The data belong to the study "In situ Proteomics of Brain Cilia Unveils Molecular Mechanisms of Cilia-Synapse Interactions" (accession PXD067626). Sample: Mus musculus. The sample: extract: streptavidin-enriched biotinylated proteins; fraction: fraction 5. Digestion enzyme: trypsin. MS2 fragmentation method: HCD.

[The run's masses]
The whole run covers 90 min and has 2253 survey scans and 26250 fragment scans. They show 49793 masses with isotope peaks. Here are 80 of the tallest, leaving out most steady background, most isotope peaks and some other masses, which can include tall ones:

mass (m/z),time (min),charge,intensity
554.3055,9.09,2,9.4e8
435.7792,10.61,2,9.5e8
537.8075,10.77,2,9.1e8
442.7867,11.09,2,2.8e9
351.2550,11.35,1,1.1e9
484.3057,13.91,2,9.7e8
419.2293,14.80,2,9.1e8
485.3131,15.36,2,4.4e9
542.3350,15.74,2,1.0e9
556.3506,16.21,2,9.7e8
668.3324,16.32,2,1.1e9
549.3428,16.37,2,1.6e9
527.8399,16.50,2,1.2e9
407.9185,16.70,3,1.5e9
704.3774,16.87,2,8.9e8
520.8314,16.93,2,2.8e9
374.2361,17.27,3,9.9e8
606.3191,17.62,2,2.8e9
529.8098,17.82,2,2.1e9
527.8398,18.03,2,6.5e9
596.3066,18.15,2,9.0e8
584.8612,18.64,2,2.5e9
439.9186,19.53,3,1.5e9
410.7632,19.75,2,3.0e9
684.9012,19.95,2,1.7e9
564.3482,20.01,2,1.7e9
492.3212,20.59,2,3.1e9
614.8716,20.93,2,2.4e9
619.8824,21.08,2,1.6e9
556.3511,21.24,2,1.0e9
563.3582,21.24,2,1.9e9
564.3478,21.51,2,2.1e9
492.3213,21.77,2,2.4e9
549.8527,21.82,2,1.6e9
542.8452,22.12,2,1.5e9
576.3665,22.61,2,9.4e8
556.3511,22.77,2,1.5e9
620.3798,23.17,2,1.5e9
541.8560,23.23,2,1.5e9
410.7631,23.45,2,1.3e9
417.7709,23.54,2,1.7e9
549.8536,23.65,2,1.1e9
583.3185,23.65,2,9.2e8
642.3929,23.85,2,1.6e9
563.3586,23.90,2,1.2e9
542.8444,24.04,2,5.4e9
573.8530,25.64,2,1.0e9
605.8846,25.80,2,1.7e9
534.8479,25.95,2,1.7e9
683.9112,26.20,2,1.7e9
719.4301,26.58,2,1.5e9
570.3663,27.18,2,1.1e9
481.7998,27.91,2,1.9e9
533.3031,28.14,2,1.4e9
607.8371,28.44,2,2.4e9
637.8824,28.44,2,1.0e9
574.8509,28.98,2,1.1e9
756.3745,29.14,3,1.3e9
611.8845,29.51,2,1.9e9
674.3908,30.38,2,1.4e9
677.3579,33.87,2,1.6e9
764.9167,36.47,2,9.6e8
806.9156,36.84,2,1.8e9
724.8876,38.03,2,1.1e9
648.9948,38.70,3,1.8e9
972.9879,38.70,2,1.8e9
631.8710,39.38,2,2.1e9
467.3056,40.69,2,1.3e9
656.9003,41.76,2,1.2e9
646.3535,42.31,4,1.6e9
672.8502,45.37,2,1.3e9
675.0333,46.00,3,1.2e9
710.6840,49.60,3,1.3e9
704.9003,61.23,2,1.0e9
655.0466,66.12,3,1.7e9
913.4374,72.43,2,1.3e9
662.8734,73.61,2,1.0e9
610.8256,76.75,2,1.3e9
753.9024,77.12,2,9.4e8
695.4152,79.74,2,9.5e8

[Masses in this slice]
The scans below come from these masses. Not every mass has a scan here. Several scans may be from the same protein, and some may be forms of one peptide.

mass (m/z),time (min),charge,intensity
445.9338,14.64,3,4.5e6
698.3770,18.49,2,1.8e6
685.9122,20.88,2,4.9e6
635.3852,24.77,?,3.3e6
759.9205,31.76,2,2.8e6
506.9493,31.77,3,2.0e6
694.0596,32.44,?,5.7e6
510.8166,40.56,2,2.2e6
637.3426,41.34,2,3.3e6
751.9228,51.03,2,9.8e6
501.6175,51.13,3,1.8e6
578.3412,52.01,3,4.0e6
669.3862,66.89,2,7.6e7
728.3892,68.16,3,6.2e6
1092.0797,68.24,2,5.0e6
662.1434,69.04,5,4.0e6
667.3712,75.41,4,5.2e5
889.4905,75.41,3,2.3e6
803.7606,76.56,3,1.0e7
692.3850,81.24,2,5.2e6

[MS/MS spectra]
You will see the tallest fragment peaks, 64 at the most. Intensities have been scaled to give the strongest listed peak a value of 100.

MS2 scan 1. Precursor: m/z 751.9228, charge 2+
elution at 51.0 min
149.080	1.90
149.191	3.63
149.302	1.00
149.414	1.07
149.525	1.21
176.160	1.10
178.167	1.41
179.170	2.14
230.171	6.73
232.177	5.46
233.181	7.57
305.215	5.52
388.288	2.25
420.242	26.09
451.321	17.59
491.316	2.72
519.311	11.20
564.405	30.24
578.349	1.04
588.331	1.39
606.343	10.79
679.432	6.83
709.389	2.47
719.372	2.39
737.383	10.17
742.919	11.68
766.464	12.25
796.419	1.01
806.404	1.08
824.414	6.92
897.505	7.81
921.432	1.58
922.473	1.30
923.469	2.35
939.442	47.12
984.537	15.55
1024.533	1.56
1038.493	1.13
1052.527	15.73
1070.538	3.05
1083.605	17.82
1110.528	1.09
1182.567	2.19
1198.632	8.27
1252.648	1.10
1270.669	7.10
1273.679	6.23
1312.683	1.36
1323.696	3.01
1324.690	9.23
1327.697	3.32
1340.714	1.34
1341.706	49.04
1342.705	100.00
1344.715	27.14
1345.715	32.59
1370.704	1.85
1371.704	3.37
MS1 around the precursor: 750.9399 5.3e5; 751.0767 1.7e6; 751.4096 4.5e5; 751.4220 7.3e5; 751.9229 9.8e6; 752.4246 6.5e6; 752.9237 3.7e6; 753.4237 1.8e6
Assignment: [+304.2071]-DVSMSDLK[+304.2071] 99%
Protein: Exocyst complex component 6B (Exoc6b, A6H5Z3)
Annotated peaks:
m/z 305.215: cleaved tag
m/z 420.242: b1
m/z 451.321: y1
m/z 491.316: a2
m/z 519.311: b2
m/z 564.405: y2
m/z 578.349: a3
m/z 588.331: b3-H2O
m/z 606.343: b3
m/z 679.432: y3
m/z 709.389: a4
m/z 719.372: b4-H2O
m/z 737.383: b4
m/z 742.919: parent-H2O++
m/z 766.464: y4
m/z 796.419: a5
m/z 806.404: b5-H2O
m/z 824.414: b5
m/z 897.505: y5
m/z 921.432: b6-H2O
m/z 939.442: b6
m/z 984.537: y6
m/z 1024.533: a7
m/z 1052.527: b7
m/z 1083.605: y7

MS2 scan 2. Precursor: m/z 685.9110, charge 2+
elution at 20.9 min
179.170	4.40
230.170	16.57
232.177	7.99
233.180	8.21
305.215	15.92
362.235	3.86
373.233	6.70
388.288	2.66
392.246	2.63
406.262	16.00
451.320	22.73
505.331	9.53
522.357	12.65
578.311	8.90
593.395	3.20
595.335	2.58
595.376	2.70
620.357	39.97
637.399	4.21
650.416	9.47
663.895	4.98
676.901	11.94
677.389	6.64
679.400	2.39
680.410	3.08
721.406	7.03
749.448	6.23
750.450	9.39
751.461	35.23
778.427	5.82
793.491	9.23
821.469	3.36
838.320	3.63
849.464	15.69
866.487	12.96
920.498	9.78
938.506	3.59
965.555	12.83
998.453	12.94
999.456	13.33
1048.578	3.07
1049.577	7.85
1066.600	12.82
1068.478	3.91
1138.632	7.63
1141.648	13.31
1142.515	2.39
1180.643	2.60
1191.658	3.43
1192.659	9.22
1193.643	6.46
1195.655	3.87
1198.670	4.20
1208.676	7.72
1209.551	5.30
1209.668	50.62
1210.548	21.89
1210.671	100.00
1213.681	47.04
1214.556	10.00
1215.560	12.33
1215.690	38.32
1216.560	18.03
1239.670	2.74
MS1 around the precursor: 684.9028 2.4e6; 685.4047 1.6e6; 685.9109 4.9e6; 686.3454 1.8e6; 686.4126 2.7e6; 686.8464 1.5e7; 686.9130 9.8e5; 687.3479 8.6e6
Assignment: [+304.2071]-TVDTGAAK[+304.2071] 99%
Protein: Actin-related protein 10 (Actr10, Q9QZB7)
Annotated peaks:
m/z 305.215: cleaved tag
m/z 406.262: b1
m/z 451.320: y1
m/z 505.331: b2
m/z 522.357: y2
m/z 593.395: y3
m/z 620.357: b3
m/z 650.416: y4
m/z 676.901: parent-H2O++
m/z 721.406: b4
m/z 751.461: y5
m/z 778.427: b5
m/z 821.469: a6
m/z 849.464: b6
m/z 866.487: y6
m/z 920.498: b7
m/z 965.555: y7

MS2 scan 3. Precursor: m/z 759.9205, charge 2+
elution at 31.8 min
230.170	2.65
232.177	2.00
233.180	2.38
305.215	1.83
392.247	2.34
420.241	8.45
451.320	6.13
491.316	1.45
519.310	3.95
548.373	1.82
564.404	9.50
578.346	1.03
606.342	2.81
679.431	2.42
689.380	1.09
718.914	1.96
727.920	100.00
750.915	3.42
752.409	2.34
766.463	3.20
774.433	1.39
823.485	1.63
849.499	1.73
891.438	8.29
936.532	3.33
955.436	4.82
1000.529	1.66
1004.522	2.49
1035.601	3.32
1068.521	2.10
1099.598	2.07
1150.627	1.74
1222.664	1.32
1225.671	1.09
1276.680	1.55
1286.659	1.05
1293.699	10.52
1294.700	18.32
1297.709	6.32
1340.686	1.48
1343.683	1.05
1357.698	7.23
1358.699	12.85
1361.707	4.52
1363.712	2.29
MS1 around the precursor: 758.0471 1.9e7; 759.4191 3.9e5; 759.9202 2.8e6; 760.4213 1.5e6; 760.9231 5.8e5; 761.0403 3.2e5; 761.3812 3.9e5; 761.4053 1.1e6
Against scan 1, this peptide measures about 16.00 Da heavier. Shared peaks include that scan's b1, b2, b3, y1, y2, y3 and y4. Moved by the same mass: scan 1's b6 to 955.436, b7 to 1068.521, y6 to 1000.529, y7 to 1099.598.
Assignment: [+304.2071]-DVSM[+15.9949]SDLK[+304.2071] 99%
Protein: Exocyst complex component 6B (Exoc6b, A6H5Z3)
Annotated peaks:
m/z 305.215: cleaved tag
m/z 392.247: a1
m/z 420.241: b1
m/z 451.320: y1
m/z 491.316: a2
m/z 519.310: b2
m/z 564.404: y2
m/z 578.346: a3
m/z 606.342: b3
m/z 679.431: y3
m/z 689.380: b4-CH4SO
m/z 727.920: parent-CH4SO++
m/z 750.915: parent-H2O++
m/z 766.463: y4
m/z 849.499: y5-CH4SO
m/z 891.438: b6-CH4SO
m/z 936.532: y6-CH4SO
m/z 955.436: b6
m/z 1000.529: y6
m/z 1004.522: b7-CH4SO
m/z 1035.601: y7-CH4SO
m/z 1068.521: b7
m/z 1099.598: y7

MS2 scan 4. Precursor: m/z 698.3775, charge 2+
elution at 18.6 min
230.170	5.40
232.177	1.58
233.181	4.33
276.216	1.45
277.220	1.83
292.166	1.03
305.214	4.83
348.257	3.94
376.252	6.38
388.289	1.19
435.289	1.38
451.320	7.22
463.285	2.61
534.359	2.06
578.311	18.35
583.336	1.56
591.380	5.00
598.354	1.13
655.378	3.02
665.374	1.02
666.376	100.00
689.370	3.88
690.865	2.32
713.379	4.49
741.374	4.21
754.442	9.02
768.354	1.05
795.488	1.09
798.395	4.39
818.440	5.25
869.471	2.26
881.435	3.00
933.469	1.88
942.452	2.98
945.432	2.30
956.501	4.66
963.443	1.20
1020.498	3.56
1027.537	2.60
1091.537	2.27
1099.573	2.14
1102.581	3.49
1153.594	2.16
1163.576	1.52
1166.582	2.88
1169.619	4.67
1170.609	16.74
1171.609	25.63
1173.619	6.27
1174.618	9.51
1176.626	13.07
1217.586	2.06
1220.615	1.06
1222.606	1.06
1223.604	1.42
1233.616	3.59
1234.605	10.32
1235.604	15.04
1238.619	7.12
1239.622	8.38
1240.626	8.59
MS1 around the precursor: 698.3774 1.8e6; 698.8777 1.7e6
Assignment: [+304.2071]-ASDYGM[+15.9949]K[+304.2071] 99%
Protein: Malectin (Mlec, Q6ZQI3)
Annotated peaks:
m/z 305.214: cleaved tag
m/z 348.257: a1
m/z 376.252: b1
m/z 435.289: a2
m/z 451.320: y1
m/z 463.285: b2
m/z 534.359: y2-CH4SO
m/z 578.311: b3
m/z 591.380: y3-CH4SO
m/z 598.354: y2
m/z 655.378: y3
m/z 666.376: parent-CH4SO++
m/z 689.370: parent-H2O++
m/z 713.379: a4
m/z 741.374: b4
m/z 754.442: y4-CH4SO
m/z 798.395: b5
m/z 818.440: y4
m/z 869.471: y5-CH4SO
m/z 881.435: b6-CH4SO
m/z 933.469: y5
m/z 945.432: b6
m/z 956.501: y6-CH4SO
m/z 1020.498: y6

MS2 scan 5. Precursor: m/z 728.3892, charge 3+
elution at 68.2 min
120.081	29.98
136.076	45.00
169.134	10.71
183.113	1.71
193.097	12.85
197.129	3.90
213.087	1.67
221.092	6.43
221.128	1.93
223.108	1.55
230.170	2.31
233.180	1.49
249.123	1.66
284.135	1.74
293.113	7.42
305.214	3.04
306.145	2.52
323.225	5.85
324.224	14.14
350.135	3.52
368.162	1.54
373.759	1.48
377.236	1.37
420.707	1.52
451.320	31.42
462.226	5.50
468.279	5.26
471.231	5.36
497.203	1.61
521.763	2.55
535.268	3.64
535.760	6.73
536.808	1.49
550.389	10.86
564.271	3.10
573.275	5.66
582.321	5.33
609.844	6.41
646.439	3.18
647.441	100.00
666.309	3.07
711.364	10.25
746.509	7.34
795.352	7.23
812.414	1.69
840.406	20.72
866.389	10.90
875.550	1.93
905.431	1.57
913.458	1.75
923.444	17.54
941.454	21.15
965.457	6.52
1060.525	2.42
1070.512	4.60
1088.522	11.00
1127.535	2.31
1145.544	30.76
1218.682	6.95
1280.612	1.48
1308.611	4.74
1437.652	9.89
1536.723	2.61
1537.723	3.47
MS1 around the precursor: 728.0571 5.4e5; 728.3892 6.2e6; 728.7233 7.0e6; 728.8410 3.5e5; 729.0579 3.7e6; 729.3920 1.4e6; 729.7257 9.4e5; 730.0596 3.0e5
Assignment: [+304.2071]-YNEETFGYEVPVK[+304.2071] 99%
Protein: Malectin (Mlec, Q6ZQI3)
Annotated peaks:
m/z 120.081: imm F
m/z 136.076: imm Y
m/z 169.134: int. VP-CO
m/z 193.097: int. GY-CO
m/z 197.129: int. VP
m/z 221.092: int. GY
m/z 221.128: int. TF-CO
m/z 249.123: int. TF
m/z 293.113: int. YE
m/z 305.214: cleaved tag
m/z 306.145: int. TFG
m/z 324.224: y3++
m/z 350.135: int. GYE
m/z 368.162: int. FGY
m/z 373.759: y4++
m/z 451.320: y1
m/z 468.279: b1
m/z 497.203: int. FGYE
m/z 550.389: y2
m/z 582.321: b2
m/z 647.441: y3
m/z 711.364: b3
m/z 746.509: y4
m/z 812.414: a4
m/z 840.406: b4
m/z 875.550: y5
m/z 913.458: a5
m/z 923.444: b5-H2O
m/z 941.454: b5
m/z 1060.525: a6
m/z 1070.512: b6-H2O
m/z 1088.522: b6
m/z 1127.535: b7-H2O
m/z 1145.544: b7
m/z 1280.612: a8
m/z 1308.611: b8
m/z 1437.652: b9
m/z 1536.723: b10
m/z 1537.723: b10 iso1

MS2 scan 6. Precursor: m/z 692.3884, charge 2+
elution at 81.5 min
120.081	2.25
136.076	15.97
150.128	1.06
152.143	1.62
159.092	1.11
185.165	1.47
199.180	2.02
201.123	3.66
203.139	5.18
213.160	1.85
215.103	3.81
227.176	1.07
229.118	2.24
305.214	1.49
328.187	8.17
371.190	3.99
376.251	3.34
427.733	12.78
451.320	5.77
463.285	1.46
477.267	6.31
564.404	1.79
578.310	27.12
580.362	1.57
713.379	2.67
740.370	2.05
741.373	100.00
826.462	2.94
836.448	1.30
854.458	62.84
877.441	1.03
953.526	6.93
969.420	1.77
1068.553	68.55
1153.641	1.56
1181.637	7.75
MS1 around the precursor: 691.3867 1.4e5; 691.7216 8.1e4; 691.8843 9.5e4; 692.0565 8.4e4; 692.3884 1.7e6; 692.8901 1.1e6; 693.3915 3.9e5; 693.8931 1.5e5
Assignment: [+304.2071]-ASDYLVDLIA 99%
Protein: Exocyst complex component 6B (Exoc6b, A6H5Z3)
Annotated peaks:
m/z 136.076: imm Y
m/z 185.165: int. LV-CO
m/z 199.180: int. LI-CO
m/z 201.123: int. DL-CO
m/z 203.139: y2
m/z 213.160: int. LV
m/z 215.103: int. VD
m/z 227.176: int. LI
m/z 229.118: int. DL
m/z 305.214: cleaved tag
m/z 328.187: int. LVD
m/z 376.251: b1
m/z 463.285: b2
m/z 578.310: b3
m/z 713.379: a4
m/z 741.373: b4
m/z 826.462: a5
m/z 836.448: b5-H2O
m/z 854.458: b5
m/z 953.526: b6
m/z 1068.553: b7
m/z 1153.641: a8
m/z 1181.637: b8

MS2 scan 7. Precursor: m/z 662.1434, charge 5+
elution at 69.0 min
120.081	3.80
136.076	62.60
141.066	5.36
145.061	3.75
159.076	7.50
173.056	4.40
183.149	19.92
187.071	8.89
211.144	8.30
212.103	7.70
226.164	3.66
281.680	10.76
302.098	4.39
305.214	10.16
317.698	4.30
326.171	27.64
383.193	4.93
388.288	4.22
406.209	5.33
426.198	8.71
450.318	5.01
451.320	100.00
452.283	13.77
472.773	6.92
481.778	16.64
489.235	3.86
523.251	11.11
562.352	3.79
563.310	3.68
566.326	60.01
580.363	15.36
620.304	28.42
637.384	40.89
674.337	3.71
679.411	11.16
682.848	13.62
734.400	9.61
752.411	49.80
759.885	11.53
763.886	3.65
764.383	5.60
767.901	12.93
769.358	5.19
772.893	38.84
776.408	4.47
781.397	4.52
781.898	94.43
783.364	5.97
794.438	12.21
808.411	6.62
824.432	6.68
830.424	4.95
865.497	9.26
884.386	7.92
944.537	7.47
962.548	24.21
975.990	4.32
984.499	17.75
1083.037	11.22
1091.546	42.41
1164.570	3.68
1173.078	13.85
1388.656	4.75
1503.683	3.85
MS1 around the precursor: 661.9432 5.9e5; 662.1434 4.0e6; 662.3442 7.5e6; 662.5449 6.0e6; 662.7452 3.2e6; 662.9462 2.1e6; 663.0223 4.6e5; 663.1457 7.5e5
Assignment: [+304.2071]-FNIDGNNERPTPPPNVDYPLDGEK[+304.2071] 99%
Protein: Actin-related protein 10 (Actr10, Q9QZB7)
Annotated peaks:
m/z 120.081: imm F
m/z 136.076: imm Y
m/z 145.061: int. DG-CO
m/z 159.076: int. GE-CO
m/z 173.056: int. DG
m/z 183.149: int. PL-CO
m/z 187.071: int. GE
m/z 211.144: int. PL
m/z 212.103: int. PN
m/z 226.164: y1++
m/z 281.680: y2-H2O++
m/z 302.098: int. DGE
m/z 305.214: cleaved tag
m/z 326.171: int. PLD
m/z 383.193: int. PLDG
m/z 406.209: int. PPPN
m/z 426.198: int. PNVD
m/z 451.320: y1
m/z 452.283: b1
m/z 472.773: y6-H2O++
m/z 481.778: y6++
m/z 489.235: int. DYPL
m/z 523.251: int. PPNVD
m/z 562.352: y2-H2O
m/z 563.310: y7++
m/z 566.326: b2
m/z 580.363: y2
m/z 620.304: int. PPPNVD
m/z 637.384: y3
m/z 674.337: b9-NH3++
m/z 679.411: b3
m/z 682.848: b9++
m/z 734.400: y4-H2O
m/z 752.411: y4
m/z 772.893: b11-H2O++
m/z 781.397: y18+++
m/z 781.898: b11++
m/z 794.438: b4
m/z 824.432: y12++
m/z 830.424: b12++
m/z 865.497: y5
m/z 944.537: y6-H2O
m/z 962.548: y6
m/z 975.990: b15-NH3++
m/z 984.499: b15++
m/z 1083.037: b17-NH3++
m/z 1091.546: b17++
m/z 1164.570: b18-NH3++
m/z 1173.078: b18++

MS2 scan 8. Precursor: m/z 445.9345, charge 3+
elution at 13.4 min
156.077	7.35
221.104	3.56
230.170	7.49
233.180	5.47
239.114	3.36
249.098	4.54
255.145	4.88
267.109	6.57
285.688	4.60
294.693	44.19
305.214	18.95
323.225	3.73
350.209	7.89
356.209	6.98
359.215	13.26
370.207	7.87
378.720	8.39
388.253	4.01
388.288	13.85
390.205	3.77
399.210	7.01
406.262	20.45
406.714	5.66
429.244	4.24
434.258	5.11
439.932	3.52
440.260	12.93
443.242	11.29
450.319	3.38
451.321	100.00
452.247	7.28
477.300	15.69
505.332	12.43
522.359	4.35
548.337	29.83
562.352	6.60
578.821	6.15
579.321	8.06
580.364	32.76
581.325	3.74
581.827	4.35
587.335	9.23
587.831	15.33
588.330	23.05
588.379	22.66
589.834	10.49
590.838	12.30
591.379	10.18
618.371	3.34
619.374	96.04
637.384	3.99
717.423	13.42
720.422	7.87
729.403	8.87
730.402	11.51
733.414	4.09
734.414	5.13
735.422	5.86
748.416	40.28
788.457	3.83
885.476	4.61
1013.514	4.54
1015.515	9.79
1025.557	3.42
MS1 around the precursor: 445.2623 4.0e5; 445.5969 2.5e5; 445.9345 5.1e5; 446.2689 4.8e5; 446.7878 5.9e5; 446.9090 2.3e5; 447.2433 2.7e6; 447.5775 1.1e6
Assignment: [+304.2071]-TAAAEHK[+304.2071] 99%
Protein: Phosphoenolpyruvate carboxykinase [GTP], mitochondrial (Pck2, Q8BH04) (or a close relative)
Annotated peaks:
m/z 239.114: int. EH-CO
m/z 249.098: int. EH-H2O
m/z 267.109: int. EH
m/z 294.693: y2++
m/z 305.214: cleaved tag
m/z 350.209: y3-H2O++
m/z 359.215: y3++
m/z 406.262: b1
m/z 439.932: parent-H2O+++
m/z 440.260: parent-NH3+++
m/z 443.242: b6++
m/z 451.321: y1
m/z 477.300: b2
m/z 548.337: b3
m/z 588.379: y2
m/z 591.379: a4
m/z 619.374: b4
m/z 717.423: y3
m/z 720.422: a5
m/z 730.402: b5-H2O
m/z 748.416: b5
m/z 788.457: y4
m/z 885.476: b6

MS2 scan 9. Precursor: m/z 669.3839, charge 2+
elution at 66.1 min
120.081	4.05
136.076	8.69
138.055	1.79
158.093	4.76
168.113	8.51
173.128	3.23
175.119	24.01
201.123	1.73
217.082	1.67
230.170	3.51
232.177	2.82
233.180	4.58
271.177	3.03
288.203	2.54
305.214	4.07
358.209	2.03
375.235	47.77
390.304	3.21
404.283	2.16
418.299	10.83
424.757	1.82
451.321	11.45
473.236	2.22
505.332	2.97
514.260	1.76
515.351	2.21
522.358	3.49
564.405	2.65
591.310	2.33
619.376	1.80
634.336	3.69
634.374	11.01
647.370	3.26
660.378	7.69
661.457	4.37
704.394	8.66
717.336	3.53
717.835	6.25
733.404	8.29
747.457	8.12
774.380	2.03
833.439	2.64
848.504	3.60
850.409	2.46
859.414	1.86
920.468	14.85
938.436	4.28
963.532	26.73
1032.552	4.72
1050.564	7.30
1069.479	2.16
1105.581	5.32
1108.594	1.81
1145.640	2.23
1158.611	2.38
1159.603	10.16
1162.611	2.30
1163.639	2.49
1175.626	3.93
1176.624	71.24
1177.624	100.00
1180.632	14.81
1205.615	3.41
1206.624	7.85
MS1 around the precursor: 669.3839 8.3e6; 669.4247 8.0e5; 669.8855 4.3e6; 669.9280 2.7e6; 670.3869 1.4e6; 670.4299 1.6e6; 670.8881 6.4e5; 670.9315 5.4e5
Assignment: [+304.2071]-LSELTDSLR 99%
Protein: Protein DOP1A (Dop1a, Q8BL99)
Annotated peaks:
m/z 158.093: y1-NH3
m/z 175.119: y1
m/z 271.177: y2-NH3
m/z 288.203: y2
m/z 305.214: cleaved tag
m/z 358.209: y3-NH3
m/z 375.235: y3
m/z 390.304: a1
m/z 418.299: b1
m/z 473.236: y4-NH3
m/z 505.332: b2
m/z 591.310: y5
m/z 634.374: b3
m/z 660.378: parent-H2O++
m/z 704.394: y6
m/z 747.457: b4
m/z 833.439: y7
m/z 848.504: b5
m/z 920.468: y8
m/z 963.532: b6
m/z 1032.552: b7-H2O
m/z 1050.564: b7
m/z 1145.640: b8-H2O
m/z 1163.639: b8

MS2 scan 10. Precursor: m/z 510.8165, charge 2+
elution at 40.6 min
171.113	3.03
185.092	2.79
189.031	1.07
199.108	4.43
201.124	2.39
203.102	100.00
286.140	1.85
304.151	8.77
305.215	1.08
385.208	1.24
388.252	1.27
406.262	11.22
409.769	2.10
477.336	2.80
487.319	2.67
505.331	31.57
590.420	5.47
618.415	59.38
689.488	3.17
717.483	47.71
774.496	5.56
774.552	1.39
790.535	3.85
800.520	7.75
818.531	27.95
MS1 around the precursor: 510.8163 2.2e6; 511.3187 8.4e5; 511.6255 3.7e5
Assignment: [+304.2071]-TVIVTPS 98%
Protein: Phosphoenolpyruvate carboxykinase [GTP], mitochondrial (Pck2, Q8BH04)
Annotated peaks:
m/z 171.113: int. TP-CO
m/z 185.092: y2-H2O
m/z 199.108: int. TP
m/z 201.124: int. VT
m/z 203.102: y2
m/z 286.140: y3-H2O
m/z 304.151: y3
m/z 305.215: cleaved tag
m/z 385.208: y4-H2O
m/z 406.262: b1
m/z 477.336: a2
m/z 487.319: b2-H2O
m/z 505.331: b2
m/z 590.420: a3
m/z 618.415: b3
m/z 689.488: a4
m/z 717.483: b4
m/z 790.535: a5
m/z 800.520: b5-H2O
m/z 818.531: b5

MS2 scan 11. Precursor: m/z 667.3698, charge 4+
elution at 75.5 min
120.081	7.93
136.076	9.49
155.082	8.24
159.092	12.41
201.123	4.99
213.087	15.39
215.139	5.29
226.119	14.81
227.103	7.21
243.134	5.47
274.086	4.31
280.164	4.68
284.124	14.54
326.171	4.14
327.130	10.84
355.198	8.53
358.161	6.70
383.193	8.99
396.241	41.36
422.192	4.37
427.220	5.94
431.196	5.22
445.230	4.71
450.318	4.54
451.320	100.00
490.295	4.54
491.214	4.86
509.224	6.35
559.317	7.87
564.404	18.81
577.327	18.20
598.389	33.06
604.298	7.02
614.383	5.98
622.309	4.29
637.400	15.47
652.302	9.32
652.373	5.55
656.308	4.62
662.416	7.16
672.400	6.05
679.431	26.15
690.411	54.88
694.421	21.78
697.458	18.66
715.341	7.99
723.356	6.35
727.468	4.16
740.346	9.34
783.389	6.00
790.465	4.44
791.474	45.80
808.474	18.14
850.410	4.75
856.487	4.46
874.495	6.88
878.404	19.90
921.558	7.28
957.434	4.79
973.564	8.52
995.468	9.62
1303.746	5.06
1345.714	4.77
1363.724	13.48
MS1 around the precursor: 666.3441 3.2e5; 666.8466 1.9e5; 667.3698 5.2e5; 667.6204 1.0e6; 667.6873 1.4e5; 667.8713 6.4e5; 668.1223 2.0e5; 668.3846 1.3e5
Assignment: [+304.2071]-GQSLPSVM[+15.9949]GSVPEGVLEDIK[+304.2071] 99%
Protein: Actin-related protein 10 (Actr10, Q9QZB7)
Annotated peaks:
m/z 201.123: int. SL
m/z 215.139: int. LE-CO
m/z 227.103: int. PE
m/z 243.134: int. LE
m/z 284.124: int. PEG
m/z 326.171: int. VPE
m/z 358.161: int. LED
m/z 383.193: int. VPEG
m/z 431.196: int. PSVM[+15.9949]
m/z 451.320: y1
m/z 490.295: b2
m/z 559.317: b3-H2O
m/z 564.404: y2
m/z 577.327: b3
m/z 652.373: y9++
m/z 662.416: a4
m/z 672.400: b4-H2O
m/z 679.431: y3
m/z 690.411: b4
m/z 790.465: y4-H2O
m/z 808.474: y4
m/z 856.487: b6-H2O
m/z 874.495: b6
m/z 921.558: y5
m/z 973.564: b7
m/z 1303.746: y9
m/z 1345.714: b11-H2O
m/z 1363.724: b11

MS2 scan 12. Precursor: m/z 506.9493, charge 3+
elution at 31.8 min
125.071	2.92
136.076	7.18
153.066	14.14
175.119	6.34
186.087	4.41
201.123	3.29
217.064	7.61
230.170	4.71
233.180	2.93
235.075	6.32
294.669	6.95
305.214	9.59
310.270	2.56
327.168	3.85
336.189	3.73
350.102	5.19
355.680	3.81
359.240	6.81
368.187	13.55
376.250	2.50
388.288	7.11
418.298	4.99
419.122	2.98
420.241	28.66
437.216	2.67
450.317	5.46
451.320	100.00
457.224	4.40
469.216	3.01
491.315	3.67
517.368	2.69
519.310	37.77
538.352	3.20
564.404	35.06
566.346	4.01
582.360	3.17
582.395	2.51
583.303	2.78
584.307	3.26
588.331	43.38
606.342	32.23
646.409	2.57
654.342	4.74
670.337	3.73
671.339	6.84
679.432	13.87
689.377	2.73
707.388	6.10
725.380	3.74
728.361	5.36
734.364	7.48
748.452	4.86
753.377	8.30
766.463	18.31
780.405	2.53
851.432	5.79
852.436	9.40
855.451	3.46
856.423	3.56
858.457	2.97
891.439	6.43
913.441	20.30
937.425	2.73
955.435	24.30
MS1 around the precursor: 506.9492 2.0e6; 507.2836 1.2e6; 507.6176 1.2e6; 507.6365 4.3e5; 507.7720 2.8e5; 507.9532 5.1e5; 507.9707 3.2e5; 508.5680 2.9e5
Same neutral mass as scan 3, in a different charge state and at about the same time. Recurring here: scan 3's b1, b2, b3, b6, y1, y2, y3 and y4.
Assignment: [+304.2071]-DVSM[+15.9949]SDLK[+304.2071] 99%
Protein: Exocyst complex component 6B (Exoc6b, A6H5Z3)
Annotated peaks:
m/z 217.064: int. SM[+15.9949]-H2O
m/z 235.075: int. SM[+15.9949]
m/z 305.214: cleaved tag
m/z 350.102: int. M[+15.9949]SD
m/z 420.241: b1
m/z 451.320: y1
m/z 491.315: a2
m/z 519.310: b2
m/z 564.404: y2
m/z 588.331: b3-H2O
m/z 606.342: b3
m/z 679.432: y3
m/z 689.377: b4-CH4SO
m/z 725.380: a4
m/z 748.452: y4-H2O
m/z 753.377: b4
m/z 766.463: y4
m/z 891.439: b6-CH4SO
m/z 937.425: b6-H2O
m/z 955.435: b6

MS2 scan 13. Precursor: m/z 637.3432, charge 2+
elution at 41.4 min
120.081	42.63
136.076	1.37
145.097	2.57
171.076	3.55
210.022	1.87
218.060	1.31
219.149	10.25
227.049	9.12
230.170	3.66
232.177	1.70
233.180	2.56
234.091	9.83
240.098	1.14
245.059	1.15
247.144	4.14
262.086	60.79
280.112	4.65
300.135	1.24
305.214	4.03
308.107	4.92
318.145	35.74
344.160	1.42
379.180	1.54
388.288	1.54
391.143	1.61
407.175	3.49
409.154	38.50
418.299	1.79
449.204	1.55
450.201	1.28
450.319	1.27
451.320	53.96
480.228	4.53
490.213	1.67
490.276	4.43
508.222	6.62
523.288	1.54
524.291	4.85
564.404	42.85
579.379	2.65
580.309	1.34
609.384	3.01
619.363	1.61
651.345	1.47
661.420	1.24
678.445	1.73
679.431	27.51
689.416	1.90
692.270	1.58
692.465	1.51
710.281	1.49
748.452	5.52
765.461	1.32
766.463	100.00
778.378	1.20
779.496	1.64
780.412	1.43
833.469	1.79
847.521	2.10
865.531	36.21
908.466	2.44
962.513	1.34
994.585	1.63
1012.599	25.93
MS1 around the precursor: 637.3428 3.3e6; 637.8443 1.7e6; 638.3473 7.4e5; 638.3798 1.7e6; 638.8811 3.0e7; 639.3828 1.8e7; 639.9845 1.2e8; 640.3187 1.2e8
Assignment: TC[+57.0215]FVSDLK[+304.2071] 99%
Protein: Actin-related protein 10 (Actr10, Q9QZB7)
Annotated peaks:
m/z 120.081: imm F
m/z 219.149: int. FV-CO
m/z 234.091: a2
m/z 247.144: int. FV
m/z 262.086: b2
m/z 280.112: int. C[+57.0215]F-CO
m/z 305.214: cleaved tag
m/z 308.107: int. C[+57.0215]F
m/z 391.143: b3-H2O
m/z 407.175: int. C[+57.0215]FV
m/z 409.154: b3
m/z 449.204: int. FVSD
m/z 451.320: y1
m/z 480.228: a4
m/z 490.213: b4-H2O
m/z 508.222: b4
m/z 564.404: y2
m/z 661.420: y3-H2O
m/z 679.431: y3
m/z 692.270: b6-H2O
m/z 710.281: b6
m/z 748.452: y4-H2O
m/z 766.463: y4
m/z 847.521: y5-H2O
m/z 865.531: y5
m/z 994.585: y6-H2O
m/z 1012.599: y6

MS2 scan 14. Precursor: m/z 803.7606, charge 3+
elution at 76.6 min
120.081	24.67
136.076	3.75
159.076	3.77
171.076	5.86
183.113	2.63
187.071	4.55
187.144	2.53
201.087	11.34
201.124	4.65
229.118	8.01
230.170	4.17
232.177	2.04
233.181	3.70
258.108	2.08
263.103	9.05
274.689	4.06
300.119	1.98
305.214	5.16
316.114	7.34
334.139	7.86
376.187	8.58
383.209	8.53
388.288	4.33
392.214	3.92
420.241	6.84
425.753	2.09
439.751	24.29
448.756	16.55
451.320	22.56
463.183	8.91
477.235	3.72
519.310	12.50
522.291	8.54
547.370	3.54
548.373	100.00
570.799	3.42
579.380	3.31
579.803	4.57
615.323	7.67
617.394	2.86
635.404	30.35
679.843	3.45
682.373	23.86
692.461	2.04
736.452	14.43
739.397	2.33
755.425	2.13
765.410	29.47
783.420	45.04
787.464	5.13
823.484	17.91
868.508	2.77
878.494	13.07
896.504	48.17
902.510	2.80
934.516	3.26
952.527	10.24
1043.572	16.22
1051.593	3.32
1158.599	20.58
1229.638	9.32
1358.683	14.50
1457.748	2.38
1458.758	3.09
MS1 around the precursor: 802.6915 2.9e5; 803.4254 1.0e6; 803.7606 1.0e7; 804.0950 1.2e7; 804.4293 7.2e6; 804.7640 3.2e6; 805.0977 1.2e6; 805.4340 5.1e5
Assignment: [+304.2071]-DVYTIFDAEVESTSPK[+304.2071] 99%
Protein: Exocyst complex component 6B (Exoc6b, A6H5Z3)
Annotated peaks:
m/z 120.081: imm F
m/z 136.076: imm Y
m/z 159.076: int. DA-CO
m/z 187.071: int. DA
m/z 201.087: int. AE
m/z 201.124: int. EV-CO
m/z 229.118: int. EV
m/z 263.103: int. FD
m/z 274.689: y2++
m/z 305.214: cleaved tag
m/z 316.114: int. DAE
m/z 334.139: int. FDA
m/z 376.187: int. IFD
m/z 420.241: b1
m/z 451.320: y1
m/z 463.183: int. FDAE
m/z 477.235: int. TIFD
m/z 519.310: b2
m/z 548.373: y2
m/z 617.394: y3-H2O
m/z 635.404: y3
m/z 682.373: b3
m/z 736.452: y4
m/z 755.425: a4
m/z 765.410: b4-H2O
m/z 783.420: b4
m/z 823.484: y5
m/z 868.508: a5
m/z 878.494: b5-H2O
m/z 896.504: b5
m/z 934.516: y6-H2O
m/z 952.527: y6
m/z 1043.572: b6
m/z 1051.593: y7
m/z 1158.599: b7
m/z 1229.638: b8
m/z 1358.683: b9
m/z 1457.748: b10
m/z 1458.758: b10 iso1

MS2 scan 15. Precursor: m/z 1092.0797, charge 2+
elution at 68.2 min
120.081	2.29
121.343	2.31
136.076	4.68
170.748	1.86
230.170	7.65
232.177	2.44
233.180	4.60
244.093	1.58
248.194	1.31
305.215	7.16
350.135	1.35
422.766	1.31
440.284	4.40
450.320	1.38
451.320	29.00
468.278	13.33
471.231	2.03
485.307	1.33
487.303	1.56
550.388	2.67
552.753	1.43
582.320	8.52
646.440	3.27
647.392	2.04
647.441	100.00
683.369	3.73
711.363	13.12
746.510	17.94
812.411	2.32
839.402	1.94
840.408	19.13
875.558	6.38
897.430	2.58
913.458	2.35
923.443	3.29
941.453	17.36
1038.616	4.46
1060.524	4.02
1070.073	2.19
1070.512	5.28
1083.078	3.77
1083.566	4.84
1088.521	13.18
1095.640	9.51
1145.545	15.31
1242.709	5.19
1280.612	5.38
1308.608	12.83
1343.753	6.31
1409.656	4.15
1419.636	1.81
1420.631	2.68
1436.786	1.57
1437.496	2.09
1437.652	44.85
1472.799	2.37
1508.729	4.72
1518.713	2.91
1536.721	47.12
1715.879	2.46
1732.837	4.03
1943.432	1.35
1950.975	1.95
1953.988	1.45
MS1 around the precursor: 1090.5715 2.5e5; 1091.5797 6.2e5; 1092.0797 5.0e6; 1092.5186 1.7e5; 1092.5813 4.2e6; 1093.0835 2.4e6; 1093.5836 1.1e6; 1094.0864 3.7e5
Same neutral mass as scan 5, in a different charge state and at about the same time. Shared peaks include that scan's b8, b9, b10, y1, y2, y3, y4 and y5.
Assignment: [+304.2071]-YNEETFGYEVPVK[+304.2071] 99%
Protein: Malectin (Mlec, Q6ZQI3)
Annotated peaks:
m/z 120.081: imm F
m/z 136.076: imm Y
m/z 244.093: int. NE
m/z 305.215: cleaved tag
m/z 350.135: int. GYE
m/z 440.284: a1
m/z 451.320: y1
m/z 468.278: b1
m/z 550.388: y2
m/z 582.320: b2
m/z 647.441: y3
m/z 683.369: a3
m/z 711.363: b3
m/z 746.510: y4
m/z 812.411: a4
m/z 840.408: b4
m/z 875.558: y5
m/z 913.458: a5
m/z 923.443: b5-H2O
m/z 941.453: b5
m/z 1038.616: y6
m/z 1060.524: a6
m/z 1070.512: b6-H2O
m/z 1083.078: parent-H2O++
m/z 1083.566: parent-NH3++
m/z 1088.521: b6
m/z 1095.640: y7
m/z 1145.545: b7
m/z 1242.709: y8
m/z 1280.612: a8
m/z 1308.608: b8
m/z 1343.753: y9
m/z 1409.656: a9
m/z 1419.636: b9-H2O
m/z 1420.631: b9-NH3
m/z 1437.652: b9
m/z 1472.799: y10
m/z 1508.729: a10
m/z 1518.713: b10-H2O
m/z 1536.721: b10
m/z 1715.879: y12
m/z 1732.837: b12

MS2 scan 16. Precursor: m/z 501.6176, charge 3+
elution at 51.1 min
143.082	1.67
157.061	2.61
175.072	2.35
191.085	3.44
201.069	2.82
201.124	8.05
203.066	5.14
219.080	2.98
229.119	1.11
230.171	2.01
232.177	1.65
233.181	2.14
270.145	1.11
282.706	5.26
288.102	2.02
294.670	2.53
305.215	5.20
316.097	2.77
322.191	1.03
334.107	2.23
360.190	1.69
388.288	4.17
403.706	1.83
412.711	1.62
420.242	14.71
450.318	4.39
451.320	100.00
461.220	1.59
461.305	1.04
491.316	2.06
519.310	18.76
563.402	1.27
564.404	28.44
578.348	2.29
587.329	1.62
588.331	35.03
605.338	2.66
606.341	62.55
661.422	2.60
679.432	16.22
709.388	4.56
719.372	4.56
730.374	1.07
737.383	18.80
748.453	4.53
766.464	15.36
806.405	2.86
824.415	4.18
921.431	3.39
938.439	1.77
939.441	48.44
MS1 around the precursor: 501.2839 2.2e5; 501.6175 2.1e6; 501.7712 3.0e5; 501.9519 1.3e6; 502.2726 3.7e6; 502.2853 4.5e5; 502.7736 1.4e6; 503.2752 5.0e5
Same neutral mass as scan 1, in a different charge state and at about the same time. Recurring here: that scan's b3, b4, b5, b6, y1, y2, y3 and y4.
Assignment: [+304.2071]-DVSMSDLK[+304.2071] 99%
Protein: Exocyst complex component 6B (Exoc6b, A6H5Z3)
Annotated peaks:
m/z 175.072: int. SD-CO
m/z 191.085: int. SM-CO
m/z 201.069: int. SM-H2O
m/z 201.124: int. DL-CO
m/z 203.066: int. SD
m/z 219.080: int. SM
m/z 229.119: int. DL
m/z 282.706: y2++
m/z 305.215: cleaved tag
m/z 316.097: int. MSD-H2O
m/z 334.107: int. MSD
m/z 420.242: b1
m/z 451.320: y1
m/z 491.316: a2
m/z 519.310: b2
m/z 564.404: y2
m/z 578.348: a3
m/z 588.331: b3-H2O
m/z 606.341: b3
m/z 661.422: y3-H2O
m/z 679.432: y3
m/z 709.388: a4
m/z 719.372: b4-H2O
m/z 737.383: b4
m/z 748.453: y4-H2O
m/z 766.464: y4
m/z 806.405: b5-H2O
m/z 824.415: b5
m/z 921.431: b6-H2O
m/z 939.441: b6

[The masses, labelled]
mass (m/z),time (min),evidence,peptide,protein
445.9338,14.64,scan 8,[+304.2071]-TAAAEHK[+304.2071],Pck2 (or a close relative)
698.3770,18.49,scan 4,[+304.2071]-ASDYGM[+15.9949]K[+304.2071],Mlec
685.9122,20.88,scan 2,[+304.2071]-TVDTGAAK[+304.2071],Actr10
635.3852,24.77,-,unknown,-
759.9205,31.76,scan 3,[+304.2071]-DVSM[+15.9949]SDLK[+304.2071],Exoc6b
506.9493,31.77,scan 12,[+304.2071]-DVSM[+15.9949]SDLK[+304.2071],Exoc6b
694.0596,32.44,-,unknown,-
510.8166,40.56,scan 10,[+304.2071]-TVIVTPS,Pck2
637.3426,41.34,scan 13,TC[+57.0215]FVSDLK[+304.2071],Actr10
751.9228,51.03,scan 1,[+304.2071]-DVSMSDLK[+304.2071],Exoc6b
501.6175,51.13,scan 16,[+304.2071]-DVSMSDLK[+304.2071],Exoc6b
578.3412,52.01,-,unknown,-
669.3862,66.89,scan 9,[+304.2071]-LSELTDSLR,Dop1a
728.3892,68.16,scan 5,[+304.2071]-YNEETFGYEVPVK[+304.2071],Mlec
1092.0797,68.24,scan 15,[+304.2071]-YNEETFGYEVPVK[+304.2071],Mlec
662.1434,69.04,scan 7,[+304.2071]-FNIDGNNERPTPPPNVDYPLDGEK[+304.2071],Actr10
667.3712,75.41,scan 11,[+304.2071]-GQSLPSVM[+15.9949]GSVPEGVLEDIK[+304.2071],Actr10
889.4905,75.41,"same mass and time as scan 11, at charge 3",[+304.2071]-GQSLPSVM[+15.9949]GSVPEGVLEDIK[+304.2071],Actr10
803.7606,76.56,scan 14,[+304.2071]-DVYTIFDAEVESTSPK[+304.2071],Exoc6b
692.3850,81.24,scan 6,[+304.2071]-ASDYLVDLIA,Exoc6b

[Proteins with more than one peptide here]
- Scans 1, 3, 6, 12, 14 and 16: 3 peptides of Exocyst complex component 6B (Exoc6b, A6H5Z3). These scans cover residues 195-202, 248-263 and 637-646 of its 810 residues.
- Scans 2, 7, 11 and 13: 4 peptides of Actin-related protein 10 (Actr10, Q9QZB7). These scans cover residues 184-211, 214-221 and 231-254 of its 417 residues.
- Scans 4, 5 and 15: 2 peptides of Malectin (Mlec, Q6ZQI3). These scans cover residues 78-84 and 103-115 of its 291 residues.
- Scans 8 and 10: 2 peptides of Phosphoenolpyruvate carboxykinase [GTP], mitochondrial (Pck2, Q8BH04). These scans cover residues 109-115 and 483-489 of its 640 residues. 1 of the peptides could also come from a close relative.